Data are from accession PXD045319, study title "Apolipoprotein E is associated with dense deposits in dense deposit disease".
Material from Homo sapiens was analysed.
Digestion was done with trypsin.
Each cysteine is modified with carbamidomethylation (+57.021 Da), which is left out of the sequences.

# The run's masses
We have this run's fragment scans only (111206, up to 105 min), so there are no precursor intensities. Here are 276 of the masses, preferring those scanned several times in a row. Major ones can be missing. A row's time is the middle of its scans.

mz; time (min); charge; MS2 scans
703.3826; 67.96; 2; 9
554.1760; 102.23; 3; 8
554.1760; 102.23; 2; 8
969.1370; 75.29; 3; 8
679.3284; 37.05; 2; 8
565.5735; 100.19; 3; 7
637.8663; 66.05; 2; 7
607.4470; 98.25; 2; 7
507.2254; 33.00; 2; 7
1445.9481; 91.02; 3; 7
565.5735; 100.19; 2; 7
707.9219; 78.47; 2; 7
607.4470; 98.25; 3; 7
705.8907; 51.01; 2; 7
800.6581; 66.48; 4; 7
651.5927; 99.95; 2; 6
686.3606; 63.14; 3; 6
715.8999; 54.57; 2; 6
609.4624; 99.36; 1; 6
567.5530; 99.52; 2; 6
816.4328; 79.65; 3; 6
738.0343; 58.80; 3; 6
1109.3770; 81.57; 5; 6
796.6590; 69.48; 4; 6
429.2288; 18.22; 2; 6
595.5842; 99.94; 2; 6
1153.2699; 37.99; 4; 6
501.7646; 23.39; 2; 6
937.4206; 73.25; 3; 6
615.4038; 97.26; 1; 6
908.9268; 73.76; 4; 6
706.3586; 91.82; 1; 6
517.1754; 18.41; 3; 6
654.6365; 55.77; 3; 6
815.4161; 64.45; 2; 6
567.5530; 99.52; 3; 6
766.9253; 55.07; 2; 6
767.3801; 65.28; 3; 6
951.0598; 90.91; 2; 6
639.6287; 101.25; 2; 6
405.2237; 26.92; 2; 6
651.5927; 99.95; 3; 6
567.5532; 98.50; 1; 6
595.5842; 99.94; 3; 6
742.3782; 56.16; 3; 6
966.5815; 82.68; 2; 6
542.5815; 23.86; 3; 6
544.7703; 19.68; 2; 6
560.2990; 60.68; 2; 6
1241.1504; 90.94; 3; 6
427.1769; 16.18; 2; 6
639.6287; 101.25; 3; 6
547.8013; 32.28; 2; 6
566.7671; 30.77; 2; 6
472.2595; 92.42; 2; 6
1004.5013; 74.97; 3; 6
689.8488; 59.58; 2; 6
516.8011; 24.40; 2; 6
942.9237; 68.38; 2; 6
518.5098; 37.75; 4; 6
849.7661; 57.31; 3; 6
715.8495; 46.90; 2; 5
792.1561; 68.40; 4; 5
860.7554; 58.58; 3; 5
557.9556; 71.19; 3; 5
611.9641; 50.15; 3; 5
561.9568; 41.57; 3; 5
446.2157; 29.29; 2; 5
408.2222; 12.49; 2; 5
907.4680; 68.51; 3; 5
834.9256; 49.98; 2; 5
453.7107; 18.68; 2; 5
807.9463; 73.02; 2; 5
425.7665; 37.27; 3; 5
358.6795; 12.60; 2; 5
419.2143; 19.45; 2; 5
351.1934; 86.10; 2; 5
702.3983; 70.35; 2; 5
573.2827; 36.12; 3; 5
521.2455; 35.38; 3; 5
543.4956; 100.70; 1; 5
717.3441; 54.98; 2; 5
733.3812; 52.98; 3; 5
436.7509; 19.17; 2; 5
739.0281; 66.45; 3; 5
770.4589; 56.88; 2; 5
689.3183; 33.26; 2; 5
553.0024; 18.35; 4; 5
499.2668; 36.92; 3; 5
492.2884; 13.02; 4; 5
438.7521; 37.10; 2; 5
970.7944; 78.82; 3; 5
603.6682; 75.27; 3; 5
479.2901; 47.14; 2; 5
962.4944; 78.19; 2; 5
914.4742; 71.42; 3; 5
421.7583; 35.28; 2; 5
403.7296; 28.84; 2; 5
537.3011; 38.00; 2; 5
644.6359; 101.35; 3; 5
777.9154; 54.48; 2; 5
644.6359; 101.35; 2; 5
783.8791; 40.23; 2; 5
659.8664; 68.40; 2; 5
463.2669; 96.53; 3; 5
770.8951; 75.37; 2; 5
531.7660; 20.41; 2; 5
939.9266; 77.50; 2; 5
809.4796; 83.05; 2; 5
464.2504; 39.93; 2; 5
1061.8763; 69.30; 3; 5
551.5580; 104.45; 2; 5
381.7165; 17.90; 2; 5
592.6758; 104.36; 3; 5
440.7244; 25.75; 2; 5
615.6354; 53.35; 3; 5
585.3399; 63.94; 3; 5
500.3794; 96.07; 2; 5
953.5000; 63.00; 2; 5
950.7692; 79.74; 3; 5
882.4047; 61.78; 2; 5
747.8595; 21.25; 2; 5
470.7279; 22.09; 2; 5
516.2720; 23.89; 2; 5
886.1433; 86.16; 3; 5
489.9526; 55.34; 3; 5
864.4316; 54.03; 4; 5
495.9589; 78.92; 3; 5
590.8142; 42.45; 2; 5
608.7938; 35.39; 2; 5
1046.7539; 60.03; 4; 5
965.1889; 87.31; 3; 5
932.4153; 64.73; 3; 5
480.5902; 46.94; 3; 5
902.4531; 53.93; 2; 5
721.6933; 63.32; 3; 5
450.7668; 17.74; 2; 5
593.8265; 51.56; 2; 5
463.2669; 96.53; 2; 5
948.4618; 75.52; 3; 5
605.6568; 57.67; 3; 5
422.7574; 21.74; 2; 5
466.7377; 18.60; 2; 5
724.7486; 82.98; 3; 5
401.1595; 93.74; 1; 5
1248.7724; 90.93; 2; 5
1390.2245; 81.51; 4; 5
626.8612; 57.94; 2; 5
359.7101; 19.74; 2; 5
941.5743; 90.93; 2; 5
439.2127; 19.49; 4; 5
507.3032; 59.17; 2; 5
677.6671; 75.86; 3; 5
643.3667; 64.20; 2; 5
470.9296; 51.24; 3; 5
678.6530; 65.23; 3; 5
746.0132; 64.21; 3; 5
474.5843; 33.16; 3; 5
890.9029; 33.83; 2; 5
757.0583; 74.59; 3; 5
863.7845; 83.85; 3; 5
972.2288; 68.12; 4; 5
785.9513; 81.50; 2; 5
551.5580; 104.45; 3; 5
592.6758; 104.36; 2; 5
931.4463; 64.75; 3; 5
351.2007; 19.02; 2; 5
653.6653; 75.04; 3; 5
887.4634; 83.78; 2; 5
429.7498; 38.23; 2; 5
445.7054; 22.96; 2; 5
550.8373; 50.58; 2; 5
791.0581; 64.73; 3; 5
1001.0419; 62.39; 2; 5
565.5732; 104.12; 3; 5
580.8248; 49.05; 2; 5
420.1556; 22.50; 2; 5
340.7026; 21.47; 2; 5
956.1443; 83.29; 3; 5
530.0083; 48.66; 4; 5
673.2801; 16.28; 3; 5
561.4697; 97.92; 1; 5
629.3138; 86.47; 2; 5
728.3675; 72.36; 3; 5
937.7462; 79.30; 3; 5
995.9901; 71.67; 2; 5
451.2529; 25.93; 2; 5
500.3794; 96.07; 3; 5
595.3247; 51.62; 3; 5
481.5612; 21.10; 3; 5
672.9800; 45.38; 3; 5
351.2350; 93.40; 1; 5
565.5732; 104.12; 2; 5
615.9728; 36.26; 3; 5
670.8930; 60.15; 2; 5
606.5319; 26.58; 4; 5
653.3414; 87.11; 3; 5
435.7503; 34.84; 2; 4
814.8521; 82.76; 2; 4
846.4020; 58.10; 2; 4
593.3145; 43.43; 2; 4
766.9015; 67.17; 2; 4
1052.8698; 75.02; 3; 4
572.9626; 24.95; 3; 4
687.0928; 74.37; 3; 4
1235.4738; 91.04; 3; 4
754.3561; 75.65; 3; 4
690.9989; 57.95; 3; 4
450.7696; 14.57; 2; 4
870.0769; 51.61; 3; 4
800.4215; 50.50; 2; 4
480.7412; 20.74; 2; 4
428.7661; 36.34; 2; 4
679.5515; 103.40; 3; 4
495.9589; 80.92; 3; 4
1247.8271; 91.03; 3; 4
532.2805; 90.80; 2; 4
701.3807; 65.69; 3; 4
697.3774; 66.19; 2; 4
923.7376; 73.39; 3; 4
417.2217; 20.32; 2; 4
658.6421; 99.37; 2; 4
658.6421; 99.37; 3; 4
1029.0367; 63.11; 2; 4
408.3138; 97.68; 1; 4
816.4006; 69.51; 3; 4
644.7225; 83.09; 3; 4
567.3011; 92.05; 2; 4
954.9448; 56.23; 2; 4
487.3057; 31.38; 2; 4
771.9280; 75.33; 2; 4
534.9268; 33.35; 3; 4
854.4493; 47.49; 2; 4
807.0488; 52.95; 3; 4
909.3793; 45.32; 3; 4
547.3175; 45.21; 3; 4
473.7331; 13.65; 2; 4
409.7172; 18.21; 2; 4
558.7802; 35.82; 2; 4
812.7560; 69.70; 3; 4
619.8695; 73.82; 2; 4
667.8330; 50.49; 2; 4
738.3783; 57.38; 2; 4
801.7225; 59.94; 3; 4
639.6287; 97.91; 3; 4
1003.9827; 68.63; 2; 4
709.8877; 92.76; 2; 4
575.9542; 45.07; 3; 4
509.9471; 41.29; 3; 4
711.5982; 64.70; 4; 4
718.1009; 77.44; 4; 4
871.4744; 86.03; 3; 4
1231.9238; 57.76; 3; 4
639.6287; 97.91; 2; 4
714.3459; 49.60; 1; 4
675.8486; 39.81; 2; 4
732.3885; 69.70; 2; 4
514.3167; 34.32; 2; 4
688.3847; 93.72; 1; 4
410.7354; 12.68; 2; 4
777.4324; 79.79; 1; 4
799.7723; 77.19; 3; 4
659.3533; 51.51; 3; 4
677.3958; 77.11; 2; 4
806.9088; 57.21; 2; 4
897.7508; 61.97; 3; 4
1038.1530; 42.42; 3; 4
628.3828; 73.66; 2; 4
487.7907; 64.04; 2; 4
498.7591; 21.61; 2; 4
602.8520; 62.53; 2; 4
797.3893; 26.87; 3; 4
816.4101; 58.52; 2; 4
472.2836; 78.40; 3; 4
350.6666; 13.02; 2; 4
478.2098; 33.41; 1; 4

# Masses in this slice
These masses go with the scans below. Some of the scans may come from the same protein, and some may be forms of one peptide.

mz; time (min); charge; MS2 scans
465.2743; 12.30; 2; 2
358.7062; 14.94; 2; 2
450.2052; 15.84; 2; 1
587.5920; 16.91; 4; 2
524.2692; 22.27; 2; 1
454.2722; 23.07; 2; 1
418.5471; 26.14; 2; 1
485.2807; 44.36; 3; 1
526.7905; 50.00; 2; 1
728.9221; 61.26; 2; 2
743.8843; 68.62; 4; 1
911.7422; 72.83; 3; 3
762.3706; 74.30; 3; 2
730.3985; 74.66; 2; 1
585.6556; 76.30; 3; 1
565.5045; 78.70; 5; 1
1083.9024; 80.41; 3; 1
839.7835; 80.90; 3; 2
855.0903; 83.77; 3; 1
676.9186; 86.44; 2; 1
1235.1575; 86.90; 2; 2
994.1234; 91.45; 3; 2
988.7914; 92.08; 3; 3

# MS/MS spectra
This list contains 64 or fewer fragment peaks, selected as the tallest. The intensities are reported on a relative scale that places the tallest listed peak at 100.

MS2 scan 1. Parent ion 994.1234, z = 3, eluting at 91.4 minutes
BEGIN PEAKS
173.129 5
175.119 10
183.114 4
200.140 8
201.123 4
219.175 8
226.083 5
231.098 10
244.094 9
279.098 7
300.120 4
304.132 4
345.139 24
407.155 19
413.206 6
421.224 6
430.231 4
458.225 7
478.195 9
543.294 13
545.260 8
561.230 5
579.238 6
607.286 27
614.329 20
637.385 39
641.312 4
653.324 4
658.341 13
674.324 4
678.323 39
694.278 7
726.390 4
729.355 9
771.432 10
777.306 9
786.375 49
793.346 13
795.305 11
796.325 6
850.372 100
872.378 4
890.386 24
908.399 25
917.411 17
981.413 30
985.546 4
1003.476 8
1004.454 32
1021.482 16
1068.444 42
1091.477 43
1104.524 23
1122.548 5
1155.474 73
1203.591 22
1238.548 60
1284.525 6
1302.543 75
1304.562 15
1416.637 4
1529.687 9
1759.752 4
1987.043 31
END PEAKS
Peptide candidates:
1. YDQATDTILTVTENIFSSMGDAGEM[Oxidation]VR | 99%
Peak annotations: 173.129 (internal TV-CO), 175.119 (y1+), 183.114 (internal TV-H2O), 201.123 (internal TV), 231.098 (internal TE), 244.094 (internal DQ), 279.098 (b2+), 345.139 (internal TEN), 407.155 (b3+), 421.224 (y3+), 458.225 (internal TENI), 478.195 (b4+), 561.230 (b5-H2O+), 579.238 (b5+), 607.286 (y5+), 614.329 (y6-CH4SO+), 678.323 (y6+), 729.355 (y7-CH4SO+), 777.306 (b7-H2O+), 786.375 (y8-CH4SO+), 793.346 (y7+), 850.372 (y8+), 890.386 (b8-H2O+), 908.399 (b8+), 917.411 (y9-CH4SO+), 981.413 (y9+), 1003.476 (b9-H2O+), 1004.454 (b9-NH3+), 1021.482 (b9+), 1068.444 (y10+), 1091.477 (y11-CH4SO+), 1104.524 (b10-H2O+), 1155.474 (y11+), 1203.591 (b11-H2O+), 1238.548 (y12-CH4SO+), 1284.525 (y12-H2O+), 1302.543 (y12+), 1759.752 (y16+)

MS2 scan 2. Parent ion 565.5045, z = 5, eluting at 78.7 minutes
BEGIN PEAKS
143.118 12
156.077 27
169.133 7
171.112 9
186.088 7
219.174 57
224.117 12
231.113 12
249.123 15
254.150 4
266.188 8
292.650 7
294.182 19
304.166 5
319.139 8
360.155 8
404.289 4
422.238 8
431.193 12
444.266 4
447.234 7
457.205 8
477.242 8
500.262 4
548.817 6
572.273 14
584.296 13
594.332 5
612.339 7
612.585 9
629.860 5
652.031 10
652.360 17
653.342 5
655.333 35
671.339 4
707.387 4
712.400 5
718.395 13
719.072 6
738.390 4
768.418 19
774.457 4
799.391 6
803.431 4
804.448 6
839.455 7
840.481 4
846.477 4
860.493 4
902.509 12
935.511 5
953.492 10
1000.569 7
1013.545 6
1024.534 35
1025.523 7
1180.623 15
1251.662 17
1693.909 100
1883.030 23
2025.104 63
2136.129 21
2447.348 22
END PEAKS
Peptide candidates:
1. EFTPPVQAAYQK[Methyl]VVAGVANALAHKYH | 85%
Peak annotations: 143.118 (internal VA-CO), 156.077 (y1+), 171.112 (internal VA), 186.088 (internal AN), 224.117 (y3++), 249.123 (a2+), 292.650 (y4++), 294.182 (internal PPV), 319.139 (y2+), 360.155 (b3-H2O+), 422.238 (internal PPVQ), 447.234 (y3+), 457.205 (b4-H2O+), 477.242 (y8++), 500.262 (internal AHKY), 572.273 (b5+), 584.296 (y4+), 652.031 (y18+++), 652.360 (y18+++ isotope), 653.342 (b6-H2O+), 655.333 (y5+), 671.339 (b6+), 718.395 (y20+++), 768.418 (y6+), 799.391 (b7+), 839.455 (y7+), 860.493 (y16++), 953.492 (y8+), 1024.534 (y9+), 1180.623 (y11+), 1251.662 (y12+), 1883.030 (y17+), 2025.104 (y19+), 2136.129 (y20-NH3+)

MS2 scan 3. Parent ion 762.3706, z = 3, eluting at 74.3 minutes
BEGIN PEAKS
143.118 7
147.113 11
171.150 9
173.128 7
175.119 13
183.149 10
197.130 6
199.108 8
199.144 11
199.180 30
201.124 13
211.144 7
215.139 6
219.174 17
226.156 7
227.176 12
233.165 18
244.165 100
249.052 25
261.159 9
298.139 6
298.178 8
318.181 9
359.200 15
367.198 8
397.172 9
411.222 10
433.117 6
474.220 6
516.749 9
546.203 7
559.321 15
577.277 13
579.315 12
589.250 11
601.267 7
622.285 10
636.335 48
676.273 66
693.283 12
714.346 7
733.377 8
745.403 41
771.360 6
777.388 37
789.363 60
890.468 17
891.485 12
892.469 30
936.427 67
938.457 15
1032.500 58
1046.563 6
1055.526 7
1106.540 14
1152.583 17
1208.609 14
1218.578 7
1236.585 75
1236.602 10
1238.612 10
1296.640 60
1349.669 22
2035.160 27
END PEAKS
Peptide candidates:
1. IPEAPAGPPSDFGLFLSDDDPK | 99%
Peak annotations: 147.113 (y1+), 173.128 (internal LS-CO), 183.149 (a2+), 201.124 (internal LS), 211.144 (b2+), 226.156 (y2-H2O+), 233.165 (internal LF-CO), 244.165 (y2+), 261.159 (internal LF), 298.139 (internal PEA), 318.181 (internal FGL), 397.172 (internal PPSD), 411.222 (b4+), 433.117 (internal SDDD), 474.220 (y4+), 516.749 (y9-NH3++), 579.315 (b6+), 589.250 (y5+), 636.335 (b7+), 676.273 (y6+), 733.377 (b8+), 771.360 (y7-H2O+), 789.363 (y7+), 936.427 (y8+), 1032.500 (b11+), 1106.540 (y10+), 1218.578 (b13-H2O+), 1236.585 (b13+), 1349.669 (b14+)
Probably co-isolated: LLSGPYFWSLPSR [z=2] - 175.119 (y1+), 227.176 (b2+), 559.321 (y5+), 745.403 (y6+), 892.469 (y7+), 1055.526 (y8+), 1152.583 (y9+), 1296.640 (y11+)

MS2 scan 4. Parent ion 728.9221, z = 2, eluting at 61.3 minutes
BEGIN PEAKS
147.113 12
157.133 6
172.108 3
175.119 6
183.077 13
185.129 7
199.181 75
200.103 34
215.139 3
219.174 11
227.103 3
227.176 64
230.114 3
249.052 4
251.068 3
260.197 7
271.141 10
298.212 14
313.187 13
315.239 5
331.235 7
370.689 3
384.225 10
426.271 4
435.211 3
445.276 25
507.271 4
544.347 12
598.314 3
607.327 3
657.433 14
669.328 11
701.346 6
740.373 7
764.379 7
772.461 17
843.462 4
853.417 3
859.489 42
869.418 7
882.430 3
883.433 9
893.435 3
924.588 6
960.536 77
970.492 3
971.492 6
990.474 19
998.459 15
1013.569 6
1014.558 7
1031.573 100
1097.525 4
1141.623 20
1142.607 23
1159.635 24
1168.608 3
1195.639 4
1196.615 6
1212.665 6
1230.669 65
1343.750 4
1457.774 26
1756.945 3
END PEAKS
Peptide candidates:
1. ILAQATSDLVNAIK | 99%
Peak annotations: 147.113 (y1+), 157.133 (internal LA-CO), 172.108 (internal AQ-CO), 185.129 (internal LA), 199.181 (a2+), 200.103 (internal AQ), 227.176 (b2+), 260.197 (y2+), 271.141 (internal AQA), 298.212 (b3+), 313.187 (internal LAQ), 331.235 (y3+), 384.225 (internal LAQA), 426.271 (b4+), 445.276 (y4+), 544.347 (y5+), 607.327 (y12-NH3++), 657.433 (y6+), 772.461 (y7+), 859.489 (y8+), 960.536 (y9+), 1013.569 (y10-H2O+), 1014.558 (y10-NH3+), 1031.573 (y10+), 1141.623 (y11-H2O+), 1142.607 (y11-NH3+), 1159.635 (y11+), 1212.665 (y12-H2O+), 1230.669 (y12+), 1343.750 (y13+)
Probably co-isolated: DRASPAAAEEVVPEWASCLK [z=3] - 669.328 (b7+), 740.373 (b8+), 764.379 (y6+), 869.418 (b9+), 990.474 (y8+), 998.459 (b10+), 1097.525 (b11+)

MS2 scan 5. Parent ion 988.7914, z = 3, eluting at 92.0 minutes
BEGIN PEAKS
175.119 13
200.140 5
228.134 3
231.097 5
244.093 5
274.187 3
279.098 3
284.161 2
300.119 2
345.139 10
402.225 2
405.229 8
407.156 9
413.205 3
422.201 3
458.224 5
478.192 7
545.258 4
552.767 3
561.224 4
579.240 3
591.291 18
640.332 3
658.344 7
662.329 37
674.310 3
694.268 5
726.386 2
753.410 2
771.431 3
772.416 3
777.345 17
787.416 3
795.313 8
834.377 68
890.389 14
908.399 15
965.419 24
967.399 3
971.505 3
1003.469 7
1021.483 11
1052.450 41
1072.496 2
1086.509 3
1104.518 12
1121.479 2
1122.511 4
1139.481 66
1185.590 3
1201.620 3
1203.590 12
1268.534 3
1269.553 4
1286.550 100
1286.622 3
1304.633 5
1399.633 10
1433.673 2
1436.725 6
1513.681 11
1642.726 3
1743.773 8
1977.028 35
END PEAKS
Against scan 1, this peptide measures about 16.00 Da lighter. Recurring here: scan 1's b2+, b3+, b4+, b5+, b8+, b9+ and y1+. Shifted by that mass: scan 1's y3+ to 405.229, y5+ to 591.291, y6+ to 662.329, y8+ to 834.377, y9+ to 965.419.
Peptide candidates:
1. YDQATDTILTVTENIFSSMGDAGEMVR | 99%
Peak annotations: 175.119 (y1+), 200.140 (internal NI-CO), 228.134 (internal NI), 231.097 (internal TE), 244.093 (internal DQ), 274.187 (y2+), 279.098 (b2+), 345.139 (internal TEN), 405.229 (y3+), 407.156 (b3+), 458.224 (internal TENI), 478.192 (b4+), 561.224 (b5-H2O+), 579.240 (b5+), 591.291 (y5+), 662.329 (y6+), 694.268 (b6+), 795.313 (b7+), 834.377 (y8+), 890.389 (b8-H2O+), 908.399 (b8+), 965.419 (y9+), 1003.469 (b9-H2O+), 1021.483 (b9+), 1052.450 (y10+), 1104.518 (b10-H2O+), 1121.479 (y11-H2O+), 1139.481 (y11+), 1203.590 (b11-H2O+), 1268.534 (y12-H2O+), 1286.550 (y12+), 1304.633 (b12-H2O+), 1399.633 (y13+), 1433.673 (b13-H2O+), 1513.681 (y14+), 1642.726 (y15+), 1743.773 (y16+)

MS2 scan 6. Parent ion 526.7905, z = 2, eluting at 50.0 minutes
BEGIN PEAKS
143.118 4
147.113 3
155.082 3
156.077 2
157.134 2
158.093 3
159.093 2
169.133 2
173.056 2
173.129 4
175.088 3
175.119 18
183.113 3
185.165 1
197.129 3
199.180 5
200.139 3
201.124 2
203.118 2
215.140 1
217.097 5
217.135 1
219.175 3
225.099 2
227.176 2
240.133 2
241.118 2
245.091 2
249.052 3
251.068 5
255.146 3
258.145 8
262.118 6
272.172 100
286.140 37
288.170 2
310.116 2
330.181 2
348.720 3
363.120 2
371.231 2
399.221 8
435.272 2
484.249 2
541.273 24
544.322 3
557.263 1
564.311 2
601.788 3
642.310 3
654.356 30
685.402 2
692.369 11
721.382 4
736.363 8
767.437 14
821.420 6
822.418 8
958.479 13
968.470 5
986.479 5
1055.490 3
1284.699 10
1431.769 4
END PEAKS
Peptide candidates:
1. DGLLLGPDPR | 99%
Peak annotations: 155.082 (internal GP), 158.093 (y1-NH3+), 173.056 (b2+), 175.119 (y1+), 199.180 (internal LL-CO), 227.176 (internal LL), 255.146 (y2-NH3+), 258.145 (a3+), 272.172 (y2+), 286.140 (b3+), 371.231 (a4+), 399.221 (b4+), 484.249 (y4+), 541.273 (y5+), 654.356 (y6+), 767.437 (y7+)

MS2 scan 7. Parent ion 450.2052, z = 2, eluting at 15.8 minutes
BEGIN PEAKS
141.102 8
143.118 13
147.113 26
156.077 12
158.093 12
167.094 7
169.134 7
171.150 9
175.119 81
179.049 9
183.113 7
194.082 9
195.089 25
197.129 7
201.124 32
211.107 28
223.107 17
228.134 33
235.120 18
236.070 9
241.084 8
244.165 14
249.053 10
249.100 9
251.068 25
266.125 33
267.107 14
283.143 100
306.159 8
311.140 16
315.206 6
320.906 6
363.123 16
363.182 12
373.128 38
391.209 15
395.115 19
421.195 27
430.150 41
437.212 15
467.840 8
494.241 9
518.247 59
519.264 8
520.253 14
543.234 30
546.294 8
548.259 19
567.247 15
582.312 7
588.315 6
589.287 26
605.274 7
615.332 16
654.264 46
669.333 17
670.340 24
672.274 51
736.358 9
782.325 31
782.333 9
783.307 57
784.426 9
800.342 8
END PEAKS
Peptide candidates:
1. VQELGHGC | 99%
Peak annotations: 179.049 (y1+), 211.107 (b2-NH3+), 228.134 (b2+), 236.070 (y2+), 373.128 (y3+), 430.150 (y4+), 437.212 (internal ELGH), 543.234 (y5+), 654.264 (y6-H2O+), 672.274 (y6+), 782.325 (y7-H2O+), 783.307 (y7-NH3+), 800.342 (y7+)

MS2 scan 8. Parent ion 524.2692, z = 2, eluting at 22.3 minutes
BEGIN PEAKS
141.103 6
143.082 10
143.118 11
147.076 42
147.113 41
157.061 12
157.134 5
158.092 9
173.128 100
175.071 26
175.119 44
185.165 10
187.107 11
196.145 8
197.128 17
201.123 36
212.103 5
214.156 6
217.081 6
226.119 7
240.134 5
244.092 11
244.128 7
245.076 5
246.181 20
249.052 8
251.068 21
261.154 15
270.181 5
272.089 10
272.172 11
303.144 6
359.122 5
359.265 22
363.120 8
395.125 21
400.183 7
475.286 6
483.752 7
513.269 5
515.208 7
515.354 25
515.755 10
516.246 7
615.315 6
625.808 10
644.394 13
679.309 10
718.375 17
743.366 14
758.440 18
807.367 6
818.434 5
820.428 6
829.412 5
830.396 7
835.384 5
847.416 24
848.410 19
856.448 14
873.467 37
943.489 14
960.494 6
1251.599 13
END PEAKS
Peptide candidates:
1. SLENETLNK | 99%
Peak annotations: 147.113 (y1+), 173.128 (a2+), 201.123 (b2+), 244.128 (y2-NH3+), 261.154 (y2+), 475.286 (y4+), 515.755 (precursor-NH3++), 718.375 (y6+), 829.412 (y7-H2O+), 830.396 (y7-NH3+), 847.416 (y7+), 960.494 (y8+)

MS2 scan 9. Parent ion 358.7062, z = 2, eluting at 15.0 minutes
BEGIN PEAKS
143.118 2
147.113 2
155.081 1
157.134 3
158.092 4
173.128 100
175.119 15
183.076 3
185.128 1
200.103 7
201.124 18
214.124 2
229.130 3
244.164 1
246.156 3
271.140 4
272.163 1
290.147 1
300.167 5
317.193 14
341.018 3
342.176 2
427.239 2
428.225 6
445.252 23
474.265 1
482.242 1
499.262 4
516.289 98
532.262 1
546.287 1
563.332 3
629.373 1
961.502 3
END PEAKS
Peptide candidates:
1. SLAQAAR | 99%
Peak annotations: 157.134 (internal LA-CO), 158.092 (y1-NH3+), 173.128 (a2+), 175.119 (y1+), 185.128 (internal LA), 200.103 (internal AQ), 201.124 (b2+), 229.130 (y2-NH3+), 244.164 (a3+), 246.156 (y2+), 271.140 (internal AQA), 272.163 (b3+), 300.167 (y3-NH3+), 317.193 (y3+), 342.176 (internal AQAA), 427.239 (y4-H2O+), 428.225 (y4-NH3+), 445.252 (y4+), 499.262 (y5-NH3+), 516.289 (y5+), 629.373 (y6+)

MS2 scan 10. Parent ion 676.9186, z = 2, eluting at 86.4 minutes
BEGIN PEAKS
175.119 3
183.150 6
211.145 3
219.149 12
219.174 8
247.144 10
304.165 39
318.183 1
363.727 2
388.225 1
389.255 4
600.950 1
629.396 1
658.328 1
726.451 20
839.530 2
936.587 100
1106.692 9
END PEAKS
Peptide candidates:
1. VFGLPLPLLVER | 98%
Peak annotations: 175.119 (y1+), 183.150 (internal LP-CO), 211.145 (internal LP), 219.149 (a2+), 247.144 (b2+), 304.165 (b3+), 318.183 (internal FGL), 363.727 (y6++), 629.396 (y5+), 726.451 (y6+), 839.530 (y7+), 936.587 (y8+), 1106.692 (y10+)

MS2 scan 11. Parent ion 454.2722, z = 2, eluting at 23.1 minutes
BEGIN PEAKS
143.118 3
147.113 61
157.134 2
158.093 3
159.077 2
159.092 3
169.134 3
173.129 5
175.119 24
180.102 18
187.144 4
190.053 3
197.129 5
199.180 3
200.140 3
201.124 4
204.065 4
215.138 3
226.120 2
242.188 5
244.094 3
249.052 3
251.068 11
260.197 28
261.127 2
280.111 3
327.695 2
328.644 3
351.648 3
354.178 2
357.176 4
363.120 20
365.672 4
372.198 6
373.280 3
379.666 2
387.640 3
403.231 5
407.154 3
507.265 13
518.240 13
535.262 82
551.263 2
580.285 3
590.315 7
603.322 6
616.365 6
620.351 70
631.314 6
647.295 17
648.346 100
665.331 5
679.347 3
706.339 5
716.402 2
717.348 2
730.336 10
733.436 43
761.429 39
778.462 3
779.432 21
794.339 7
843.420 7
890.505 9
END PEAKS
Peptide candidates:
1. RGASYILK | 90%
Peak annotations: 147.113 (y1+), 159.077 (internal AS), 242.188 (y2-H2O+), 260.197 (y2+), 372.198 (b4+), 373.280 (y3+), 507.265 (a5+), 518.240 (b5-NH3+), 535.262 (b5+), 620.351 (a6+), 631.314 (b6-NH3+), 648.346 (b6+), 733.436 (a7+), 761.429 (b7+)

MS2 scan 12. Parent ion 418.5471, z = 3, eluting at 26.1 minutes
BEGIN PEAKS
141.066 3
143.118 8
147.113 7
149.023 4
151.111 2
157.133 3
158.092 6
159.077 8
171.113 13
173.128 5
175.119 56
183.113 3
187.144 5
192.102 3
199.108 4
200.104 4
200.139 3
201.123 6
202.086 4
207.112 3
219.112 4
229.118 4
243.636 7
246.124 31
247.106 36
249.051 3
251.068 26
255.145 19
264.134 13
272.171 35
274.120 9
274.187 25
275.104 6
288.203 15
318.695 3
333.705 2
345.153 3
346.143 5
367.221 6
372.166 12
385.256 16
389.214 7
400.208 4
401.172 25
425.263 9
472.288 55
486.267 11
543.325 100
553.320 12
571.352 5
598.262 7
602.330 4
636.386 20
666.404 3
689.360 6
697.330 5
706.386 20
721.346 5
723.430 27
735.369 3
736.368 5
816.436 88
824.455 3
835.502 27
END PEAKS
Peptide candidates:
1. AYHPEVAPDVR | 99%
Peak annotations: 158.092 (y1-NH3+), 175.119 (y1+), 207.112 (a2+), 243.636 (y4++), 274.187 (y2+), 372.166 (b3+), 389.214 (y3+), 486.267 (y4+), 598.262 (b5+), 697.330 (b6+)

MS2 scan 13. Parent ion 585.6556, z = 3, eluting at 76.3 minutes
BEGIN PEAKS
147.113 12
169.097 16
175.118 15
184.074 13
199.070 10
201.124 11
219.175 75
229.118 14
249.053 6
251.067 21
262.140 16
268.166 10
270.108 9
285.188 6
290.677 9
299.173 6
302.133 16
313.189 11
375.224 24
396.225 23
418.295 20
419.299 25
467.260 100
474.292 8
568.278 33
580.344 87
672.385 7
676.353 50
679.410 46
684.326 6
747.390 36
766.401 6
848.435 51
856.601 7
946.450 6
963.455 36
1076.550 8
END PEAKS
Peptide candidates:
1. PAVQAIVLDTASDVLDK | 99%
Peak annotations: 147.113 (y1+), 169.097 (b2+), 201.124 (internal LD-CO), 229.118 (internal LD), 262.140 (y2+), 268.166 (b3+), 299.173 (internal AVQ), 302.133 (internal SDV), 313.189 (internal QAI), 375.224 (y3+), 396.225 (b4+), 467.260 (b5+), 474.292 (y4+), 580.344 (b6+), 676.353 (y6+), 679.410 (b7+), 747.390 (y7+), 848.435 (y8+), 963.455 (y9+), 1076.550 (y10+)

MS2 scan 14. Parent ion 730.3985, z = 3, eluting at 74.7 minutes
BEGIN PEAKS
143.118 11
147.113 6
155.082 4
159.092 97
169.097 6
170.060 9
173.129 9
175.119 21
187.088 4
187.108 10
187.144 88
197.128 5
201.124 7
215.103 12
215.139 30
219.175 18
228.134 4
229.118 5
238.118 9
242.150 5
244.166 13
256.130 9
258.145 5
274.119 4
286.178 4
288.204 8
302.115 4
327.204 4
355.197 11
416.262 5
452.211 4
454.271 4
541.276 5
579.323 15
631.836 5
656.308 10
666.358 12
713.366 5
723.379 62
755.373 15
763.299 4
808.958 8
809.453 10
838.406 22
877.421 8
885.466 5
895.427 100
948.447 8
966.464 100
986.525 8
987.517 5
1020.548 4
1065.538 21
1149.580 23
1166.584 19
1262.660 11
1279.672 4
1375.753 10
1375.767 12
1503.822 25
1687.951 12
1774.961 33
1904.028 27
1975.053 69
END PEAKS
Peptide candidates:
1. TLAESALQLLYTAK[Methyl]EAGGNPK | 75%
2. TLAESALQLLYTAKE[Methyl]AGGNPK | 10%
The fragments leave the site open.
Peak annotations (first sequence): 147.113 (y1+), 187.144 (a2+), 197.128 (b2-H2O+), 215.139 (b2+), 244.166 (y2+), 286.178 (b3+), 631.836 (y12++), 808.958 (y15++), 809.453 (y15++ isotope), 885.466 (y9+), 986.525 (y10+), 1149.580 (y11+), 1262.660 (y12+), 1375.753 (b13+), 1503.822 (y14+), 1687.951 (y16+), 1774.961 (b17+), 1904.028 (y18+), 1975.053 (y19+)

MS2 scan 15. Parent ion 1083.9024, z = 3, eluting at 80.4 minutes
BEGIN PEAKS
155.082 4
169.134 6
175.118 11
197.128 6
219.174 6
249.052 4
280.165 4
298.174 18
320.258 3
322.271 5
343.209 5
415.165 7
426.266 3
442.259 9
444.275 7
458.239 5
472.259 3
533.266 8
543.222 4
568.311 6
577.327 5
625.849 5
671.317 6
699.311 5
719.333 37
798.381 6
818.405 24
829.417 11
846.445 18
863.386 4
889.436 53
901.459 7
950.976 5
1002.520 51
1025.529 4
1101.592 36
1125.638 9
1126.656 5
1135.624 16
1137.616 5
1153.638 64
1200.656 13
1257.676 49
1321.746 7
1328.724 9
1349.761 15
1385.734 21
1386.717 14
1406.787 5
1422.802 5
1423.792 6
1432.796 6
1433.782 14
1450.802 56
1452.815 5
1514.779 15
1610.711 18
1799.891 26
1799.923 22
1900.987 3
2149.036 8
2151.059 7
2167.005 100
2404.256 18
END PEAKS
Peptide candidates:
1. QGLYDRLPPLPVTPGMEGAGVVIAVGEGVSDR | 99%
Peak annotations: 155.082 (internal PG), 169.134 (internal PV-CO), 175.118 (y1+), 197.128 (internal PV), 280.165 (internal PVT-H2O), 298.174 (internal PVT), 415.165 (internal PGME), 458.239 (y4-H2O+), 472.259 (b8++), 533.266 (y5+), 543.222 (internal PGMEGA), 568.311 (b10-H2O++), 577.327 (b10++), 625.849 (b11++), 719.333 (y7+), 818.405 (y8+), 829.417 (b7-NH3+), 846.445 (b7+), 889.436 (y9+), 950.976 (y20++), 1002.520 (y10+), 1025.529 (b20++), 1101.592 (y11+), 1125.638 (a10+), 1135.624 (b10-H2O+), 1153.638 (b10+), 1200.656 (y12+), 1257.676 (y13+), 1328.724 (y14+), 1349.761 (b12+), 1385.734 (y15+), 1432.796 (b13-H2O+), 1433.782 (b13-NH3+), 1450.802 (b13+), 1514.779 (y16+), 1799.891 (y19+), 2404.256 (y25+)

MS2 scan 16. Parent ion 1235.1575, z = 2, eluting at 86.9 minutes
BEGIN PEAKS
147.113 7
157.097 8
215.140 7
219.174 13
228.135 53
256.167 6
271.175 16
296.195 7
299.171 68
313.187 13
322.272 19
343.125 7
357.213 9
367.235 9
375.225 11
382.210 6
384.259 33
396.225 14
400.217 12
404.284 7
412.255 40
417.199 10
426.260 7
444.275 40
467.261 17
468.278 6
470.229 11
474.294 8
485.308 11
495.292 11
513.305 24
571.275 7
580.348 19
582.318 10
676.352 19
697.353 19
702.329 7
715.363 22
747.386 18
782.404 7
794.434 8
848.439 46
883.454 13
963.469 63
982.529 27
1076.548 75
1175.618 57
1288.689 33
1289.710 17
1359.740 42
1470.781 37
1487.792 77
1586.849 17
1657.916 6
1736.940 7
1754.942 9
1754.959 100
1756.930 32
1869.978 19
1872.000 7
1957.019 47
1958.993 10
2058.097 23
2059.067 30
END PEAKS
Against scan 13, this peptide measures about 714.36 Da heavier. Shared peaks include that scan's y1+, y3+, y4+, y6+, y7+, y8+, y9+ and y10+. Moved by the same mass: scan 13's b2+ to 883.454 (b10+ here), b3+ to 982.529 (b11+ here).
Peptide candidates:
1. GVAALTSDPAVQAIVLDTASDVLDK | 99%
Peak annotations: 147.113 (y1+), 157.097 (b2+), 215.140 (internal LT), 228.135 (b3+), 256.167 (internal AAL), 271.175 (a4+), 299.171 (b4+), 313.187 (internal QAI), 357.213 (y3-H2O+), 375.225 (y3+), 384.259 (a5+), 396.225 (internal PAVQ), 412.255 (b5+), 417.199 (internal LTSD), 467.261 (internal PAVQA), 474.294 (y4+), 485.308 (a6+), 495.292 (b6-H2O+), 513.305 (b6+), 580.348 (internal PAVQAI), 582.318 (b7-H2O+), 676.352 (y6+), 697.353 (b8-H2O+), 715.363 (b8+), 747.386 (y7+), 848.439 (y8+), 883.454 (b10+), 963.469 (y9+), 982.529 (b11+), 1076.548 (y10+), 1175.618 (y11+), 1288.689 (y12+), 1359.740 (y13+), 1470.781 (y14-NH3+), 1487.792 (y14+), 1586.849 (y15+), 1657.916 (y16+), 1736.940 (y17-H2O+), 1754.959 (y17+), 1869.978 (y18+), 1957.019 (y19+)

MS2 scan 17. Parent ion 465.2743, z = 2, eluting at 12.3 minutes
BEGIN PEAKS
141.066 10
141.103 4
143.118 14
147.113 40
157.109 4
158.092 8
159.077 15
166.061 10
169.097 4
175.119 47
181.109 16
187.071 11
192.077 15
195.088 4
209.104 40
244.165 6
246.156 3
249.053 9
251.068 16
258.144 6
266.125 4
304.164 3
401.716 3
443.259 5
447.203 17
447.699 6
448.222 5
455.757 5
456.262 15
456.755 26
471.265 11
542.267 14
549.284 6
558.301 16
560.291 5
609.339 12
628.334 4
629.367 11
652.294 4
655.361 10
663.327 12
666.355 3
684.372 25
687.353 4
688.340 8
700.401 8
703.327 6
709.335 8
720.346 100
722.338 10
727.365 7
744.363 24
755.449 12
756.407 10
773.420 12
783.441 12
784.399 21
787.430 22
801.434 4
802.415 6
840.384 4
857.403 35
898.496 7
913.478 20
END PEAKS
Peptide candidates:
1. K[Methyl]SAPATGGVK | 90%
Peak annotations: 147.113 (y1+), 258.144 (y6-NH3++), 443.259 (y5-H2O+), 456.755 (precursor-NH3++), 609.339 (b7-H2O+), 629.367 (y7+), 666.355 (b8-H2O+), 684.372 (b8+), 700.401 (y8+), 755.449 (a9+), 783.441 (b9+), 787.430 (y9+)

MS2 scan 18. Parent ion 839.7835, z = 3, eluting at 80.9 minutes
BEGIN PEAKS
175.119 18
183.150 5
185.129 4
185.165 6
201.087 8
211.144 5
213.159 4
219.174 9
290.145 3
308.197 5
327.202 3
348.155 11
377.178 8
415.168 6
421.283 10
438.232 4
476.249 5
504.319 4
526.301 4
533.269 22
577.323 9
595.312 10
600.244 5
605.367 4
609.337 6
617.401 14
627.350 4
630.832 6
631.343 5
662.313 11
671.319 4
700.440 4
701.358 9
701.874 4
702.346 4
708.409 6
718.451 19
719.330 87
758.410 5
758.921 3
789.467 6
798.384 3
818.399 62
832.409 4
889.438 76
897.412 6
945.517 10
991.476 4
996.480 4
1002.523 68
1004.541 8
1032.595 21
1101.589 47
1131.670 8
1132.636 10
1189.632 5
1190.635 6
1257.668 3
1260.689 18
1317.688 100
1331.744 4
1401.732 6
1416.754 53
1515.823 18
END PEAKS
Compared with scan 15, this peptide measures about 732.36 Da lighter. Recurring here: that scan's y1+, y5+, y7+, y8+, y9+, y10+, y11+ and y13+. Shifted by that mass: that scan's b10+ to 421.283 (b4+ here), b12+ to 617.401 (b6+ here), b13+ to 718.451 (b7+ here).
Peptide candidates:
1. LPPLPVTPGMEGAGVVIAVGEGVSDR | 98%
Peak annotations: 175.119 (y1+), 183.150 (a2+), 185.129 (internal IA), 185.165 (internal VI-CO), 211.144 (b2+), 213.159 (internal VI), 290.145 (y2+), 308.197 (b3+), 327.202 (internal AGVV), 377.178 (y3+), 415.168 (internal PGME), 421.283 (b4+), 476.249 (y4+), 504.319 (internal PPLPV), 533.269 (y5+), 605.367 (internal PPLPVT), 617.401 (b6+), 662.313 (y6+), 700.440 (b7-H2O+), 718.451 (b7+), 719.330 (y7+), 818.399 (y8+), 889.438 (y9+), 1002.523 (y10+), 1101.589 (y11+), 1189.632 (b12+), 1190.635 (b12+ isotope), 1257.668 (y13+), 1317.688 (b14+), 1416.754 (b15+), 1515.823 (b16+)

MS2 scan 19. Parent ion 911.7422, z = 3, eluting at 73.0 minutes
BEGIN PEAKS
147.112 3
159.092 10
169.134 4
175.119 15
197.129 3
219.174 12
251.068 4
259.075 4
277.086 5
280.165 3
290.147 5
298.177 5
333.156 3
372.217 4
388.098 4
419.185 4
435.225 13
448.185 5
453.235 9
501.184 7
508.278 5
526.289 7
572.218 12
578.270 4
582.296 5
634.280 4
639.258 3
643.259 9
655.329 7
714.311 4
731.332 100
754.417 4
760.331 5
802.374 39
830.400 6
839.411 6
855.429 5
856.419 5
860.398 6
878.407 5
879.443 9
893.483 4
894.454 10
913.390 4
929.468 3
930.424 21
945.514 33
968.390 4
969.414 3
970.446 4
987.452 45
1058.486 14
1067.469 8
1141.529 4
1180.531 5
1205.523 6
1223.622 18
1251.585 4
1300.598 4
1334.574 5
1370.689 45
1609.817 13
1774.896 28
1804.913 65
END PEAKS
Peptide candidates:
1. FGQDFSTFLEAGVEM[Oxidation]AGQAPSQEDR | 98%
Peak annotations: 175.119 (y1+), 290.147 (y2+), 333.156 (b3+), 419.185 (y3+), 448.185 (b4+), 634.280 (y5+), 714.311 (y6-NH3+), 731.332 (y6+), 802.374 (y7+), 913.390 (b8-NH3+), 930.424 (y8+), 987.452 (y9+), 1058.486 (y10+), 1141.529 (y11-CH4SO+), 1205.523 (y11+), 1300.598 (b12+), 1334.574 (y12+)

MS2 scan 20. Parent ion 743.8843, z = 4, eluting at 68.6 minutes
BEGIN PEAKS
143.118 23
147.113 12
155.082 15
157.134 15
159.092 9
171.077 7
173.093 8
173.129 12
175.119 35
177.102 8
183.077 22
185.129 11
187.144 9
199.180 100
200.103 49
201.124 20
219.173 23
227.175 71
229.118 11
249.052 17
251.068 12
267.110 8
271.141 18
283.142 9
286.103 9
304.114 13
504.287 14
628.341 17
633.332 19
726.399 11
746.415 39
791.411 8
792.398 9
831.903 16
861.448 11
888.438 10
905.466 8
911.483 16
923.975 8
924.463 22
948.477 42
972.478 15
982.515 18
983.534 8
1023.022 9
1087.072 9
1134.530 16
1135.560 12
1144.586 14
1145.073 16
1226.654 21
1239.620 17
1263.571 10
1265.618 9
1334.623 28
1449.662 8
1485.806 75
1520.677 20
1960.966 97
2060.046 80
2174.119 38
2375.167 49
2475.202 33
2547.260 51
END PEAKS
Compared with scan 4, the neutral mass is about 1515.68 Da heavier. Shared peaks include that scan's b2+ and y1+. Shifted by that mass: scan 4's y4+ to 1960.966 (y18+ here), y5+ to 2060.046 (y19+ here), y8+ to 2375.167 (y22+ here), y10+ to 2547.260 (y24+ here).
Peptide candidates:
1. ILAQATSDLVNAIK[Methyl]ADAEGESDLENSRK | 90%
Peak annotations: 147.113 (y1+), 155.082 (internal AT-H2O), 157.134 (internal LA-CO), 173.093 (internal AT), 185.129 (internal LA), 199.180 (a2+), 200.103 (internal AQ), 201.124 (internal DL-CO), 227.175 (b2+), 229.118 (internal DL), 271.141 (internal AQA), 286.103 (internal TSD-H2O), 304.114 (internal TSD), 504.287 (y4+), 633.332 (y5+), 746.415 (y6+), 792.398 (y22+++), 831.903 (y15++), 861.448 (y7+), 888.438 (y16++), 911.483 (b18-NH3++), 923.975 (y17++), 948.477 (y8+), 972.478 (y18-NH3++), 1087.072 (y20++), 1134.530 (y10+), 1135.560 (y21-H2O++), 1144.586 (y21++), 1263.571 (y11+), 1265.618 (y24-NH3++), 1334.623 (y12+), 1449.662 (y13+), 1520.677 (y14+), 1960.966 (y18+), 2060.046 (y19+), 2375.167 (y22+), 2547.260 (y24+)

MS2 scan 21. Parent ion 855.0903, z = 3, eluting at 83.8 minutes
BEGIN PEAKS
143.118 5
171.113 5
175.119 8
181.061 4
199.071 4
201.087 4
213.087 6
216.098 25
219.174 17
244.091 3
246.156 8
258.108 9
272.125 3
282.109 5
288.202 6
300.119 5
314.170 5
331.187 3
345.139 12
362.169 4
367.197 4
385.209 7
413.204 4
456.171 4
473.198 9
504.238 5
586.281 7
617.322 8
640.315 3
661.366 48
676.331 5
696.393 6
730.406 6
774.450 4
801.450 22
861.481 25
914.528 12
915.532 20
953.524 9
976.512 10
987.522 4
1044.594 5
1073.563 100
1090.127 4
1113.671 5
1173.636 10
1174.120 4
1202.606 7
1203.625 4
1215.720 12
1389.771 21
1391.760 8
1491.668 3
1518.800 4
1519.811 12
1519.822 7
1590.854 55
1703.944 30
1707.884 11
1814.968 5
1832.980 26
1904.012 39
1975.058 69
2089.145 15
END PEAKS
Peptide candidates:
1. GIYDQVAGDLDTLEPDSLPFELR | 90%
Peak annotations: 143.118 (a2+), 171.113 (b2+), 175.119 (y1+), 244.091 (internal AGD), 282.109 (internal PDS-H2O), 288.202 (y2+), 300.119 (internal PDS), 331.187 (y5++), 413.204 (internal PDSL), 661.366 (y5+), 676.331 (b6+), 774.450 (y6+), 861.481 (y7+), 976.512 (y8+), 1073.563 (y9+), 1202.606 (y10+)

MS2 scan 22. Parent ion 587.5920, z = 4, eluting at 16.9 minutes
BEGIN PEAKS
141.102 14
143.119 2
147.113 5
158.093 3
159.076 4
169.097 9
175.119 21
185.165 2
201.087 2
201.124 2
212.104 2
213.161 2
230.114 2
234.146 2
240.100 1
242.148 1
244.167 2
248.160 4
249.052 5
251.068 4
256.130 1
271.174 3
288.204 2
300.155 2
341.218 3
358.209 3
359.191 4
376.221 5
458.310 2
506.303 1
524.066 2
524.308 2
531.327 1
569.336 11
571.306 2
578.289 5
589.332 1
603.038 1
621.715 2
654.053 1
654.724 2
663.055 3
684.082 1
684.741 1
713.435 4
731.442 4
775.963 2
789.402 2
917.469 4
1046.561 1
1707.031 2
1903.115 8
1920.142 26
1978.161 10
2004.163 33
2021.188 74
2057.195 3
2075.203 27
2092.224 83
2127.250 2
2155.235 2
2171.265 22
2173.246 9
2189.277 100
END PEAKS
Peptide candidates:
1. SAPATGGVK[Dimethyl]KPHRYRPGTVALR | 65%
2. SAPATGGVKK[Dimethyl]PHRYRPGTVALR | 10%
3. SAPATGGVKKPHR[Dimethyl]YRPGTVALR | 5%
4. SAPATGGVKKPHRYR[Dimethyl]PGTVALR | 5%
The fragments leave the site open.
Peak annotations (first sequence): 141.102 (internal AP-CO), 158.093 (y1-NH3+), 159.076 (b2+), 169.097 (internal AP), 175.119 (y1+), 201.124 (internal TV), 212.104 (internal ATG-H2O), 230.114 (internal ATG), 256.130 (b3+), 271.174 (y2-NH3+), 288.204 (y2+), 458.310 (y4+), 621.715 (y16+++), 713.435 (y7+), 775.963 (y13++), 1707.031 (y14+), 1903.115 (y17-NH3+), 1920.142 (y17+), 2004.163 (y18-NH3+), 2021.188 (y18+), 2075.203 (y19-NH3+), 2092.224 (y19+), 2155.235 (b21-H2O+), 2171.265 (y20-H2O+), 2173.246 (b21+), 2189.277 (y20+)

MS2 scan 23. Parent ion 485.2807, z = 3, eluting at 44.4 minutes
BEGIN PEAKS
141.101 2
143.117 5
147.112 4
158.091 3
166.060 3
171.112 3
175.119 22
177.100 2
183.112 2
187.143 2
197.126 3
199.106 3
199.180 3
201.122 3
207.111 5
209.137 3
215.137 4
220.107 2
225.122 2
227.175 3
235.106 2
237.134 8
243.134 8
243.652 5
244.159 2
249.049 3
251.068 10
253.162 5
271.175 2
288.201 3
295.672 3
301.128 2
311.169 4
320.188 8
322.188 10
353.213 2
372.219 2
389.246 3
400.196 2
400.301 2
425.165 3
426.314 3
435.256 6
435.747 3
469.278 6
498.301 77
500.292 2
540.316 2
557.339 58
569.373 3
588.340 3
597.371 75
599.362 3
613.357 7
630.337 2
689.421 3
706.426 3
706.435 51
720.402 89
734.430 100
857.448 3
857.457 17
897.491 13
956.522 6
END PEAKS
Peptide candidates:
1. LRLDVHYAPTIR | 99%
Peak annotations: 158.091 (y1-NH3+), 171.112 (internal PT-CO), 175.119 (y1+), 187.143 (internal TI-CO), 197.126 (internal TI-H2O), 199.106 (internal PT), 207.111 (internal YA-CO), 209.137 (internal VH-CO), 215.137 (internal TI), 235.106 (internal YA), 237.134 (internal VH), 243.652 (y4++), 253.162 (b2-NH3+), 271.175 (y2-NH3+), 288.201 (y2+), 301.128 (internal HY), 372.219 (y3-NH3+), 389.246 (y3+), 400.196 (internal VHY), 469.278 (y4-NH3+), 498.301 (b4+), 540.316 (y5-NH3+), 557.339 (y5+), 569.373 (a5+), 597.371 (b5+), 706.435 (a6+), 720.402 (y6+), 734.430 (b6+), 857.457 (y7+), 897.491 (b7+), 956.522 (y8+)

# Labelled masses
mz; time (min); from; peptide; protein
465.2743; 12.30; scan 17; K[Methyl]SAPATGGVK; H3C1 (or a close relative)
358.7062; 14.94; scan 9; SLAQAAR; TLN1
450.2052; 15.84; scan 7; VQELGHGC; TLN1
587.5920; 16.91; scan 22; SAPATGGVK[Dimethyl]KPHRYRPGTVALR (site uncertain); H3C1 (or a close relative)
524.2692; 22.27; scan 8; SLENETLNK; EIF4B
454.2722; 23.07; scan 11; RGASYILK; SERPINB1
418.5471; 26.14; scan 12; AYHPEVAPDVR; TLN1
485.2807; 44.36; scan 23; LRLDVHYAPTIR; NPHS1
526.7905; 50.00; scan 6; DGLLLGPDPR; NPHS1
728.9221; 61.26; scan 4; ILAQATSDLVNAIK; TLN1
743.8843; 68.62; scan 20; ILAQATSDLVNAIK[Methyl]ADAEGESDLENSRK; TLN1
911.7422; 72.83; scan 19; FGQDFSTFLEAGVEM[Oxidation]AGQAPSQEDR; TLN1
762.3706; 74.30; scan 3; IPEAPAGPPSDFGLFLSDDDPK; TLN1
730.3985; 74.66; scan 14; TLAESALQLLYTAK[Methyl]EAGGNPK (site uncertain); TLN1
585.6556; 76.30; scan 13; PAVQAIVLDTASDVLDK; TLN1
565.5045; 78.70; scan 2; EFTPPVQAAYQK[Methyl]VVAGVANALAHKYH; HBB (or a close relative)
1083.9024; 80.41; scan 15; QGLYDRLPPLPVTPGMEGAGVVIAVGEGVSDR; VAT1
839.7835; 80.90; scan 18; LPPLPVTPGMEGAGVVIAVGEGVSDR; VAT1
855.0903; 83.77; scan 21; GIYDQVAGDLDTLEPDSLPFELR; NPHS1
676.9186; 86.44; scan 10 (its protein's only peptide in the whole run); VFGLPLPLLVER; SYDE1 (rests on one peptide)
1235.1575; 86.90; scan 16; GVAALTSDPAVQAIVLDTASDVLDK; TLN1
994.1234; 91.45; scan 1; YDQATDTILTVTENIFSSMGDAGEM[Oxidation]VR; TLN1
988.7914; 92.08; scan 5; YDQATDTILTVTENIFSSMGDAGEMVR; TLN1

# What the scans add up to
- Scans 1, 3, 4, 5, 7, 9, 12, 13, 14, 16, 19 and 20: 11 peptides of Talin-1 (TLN1, Q9Y490). These scans cover residues 36-57, 798-824, 828-855, 1130-1161, 1274-1298, 1767-1787, 1920-1927 and 2223-2233 of its 2541 residues.
- Scans 6, 21 and 23: 3 peptides of Nephrin (NPHS1, O60500). These scans cover residues 67-76, 732-743 and 1215-1237 of its 1241 residues.
- Scans 15 and 18: 2 peptides of Synaptic vesicle membrane protein VAT-1 homolog (VAT1, Q99536). These scans cover residues 97-128 of its 393 residues.
- Scans 17 and 22: 2 peptides of Histone H3.1 (H3C1, P68431). These scans cover residues 28-50 of its 136 residues. Each could also come from a close relative.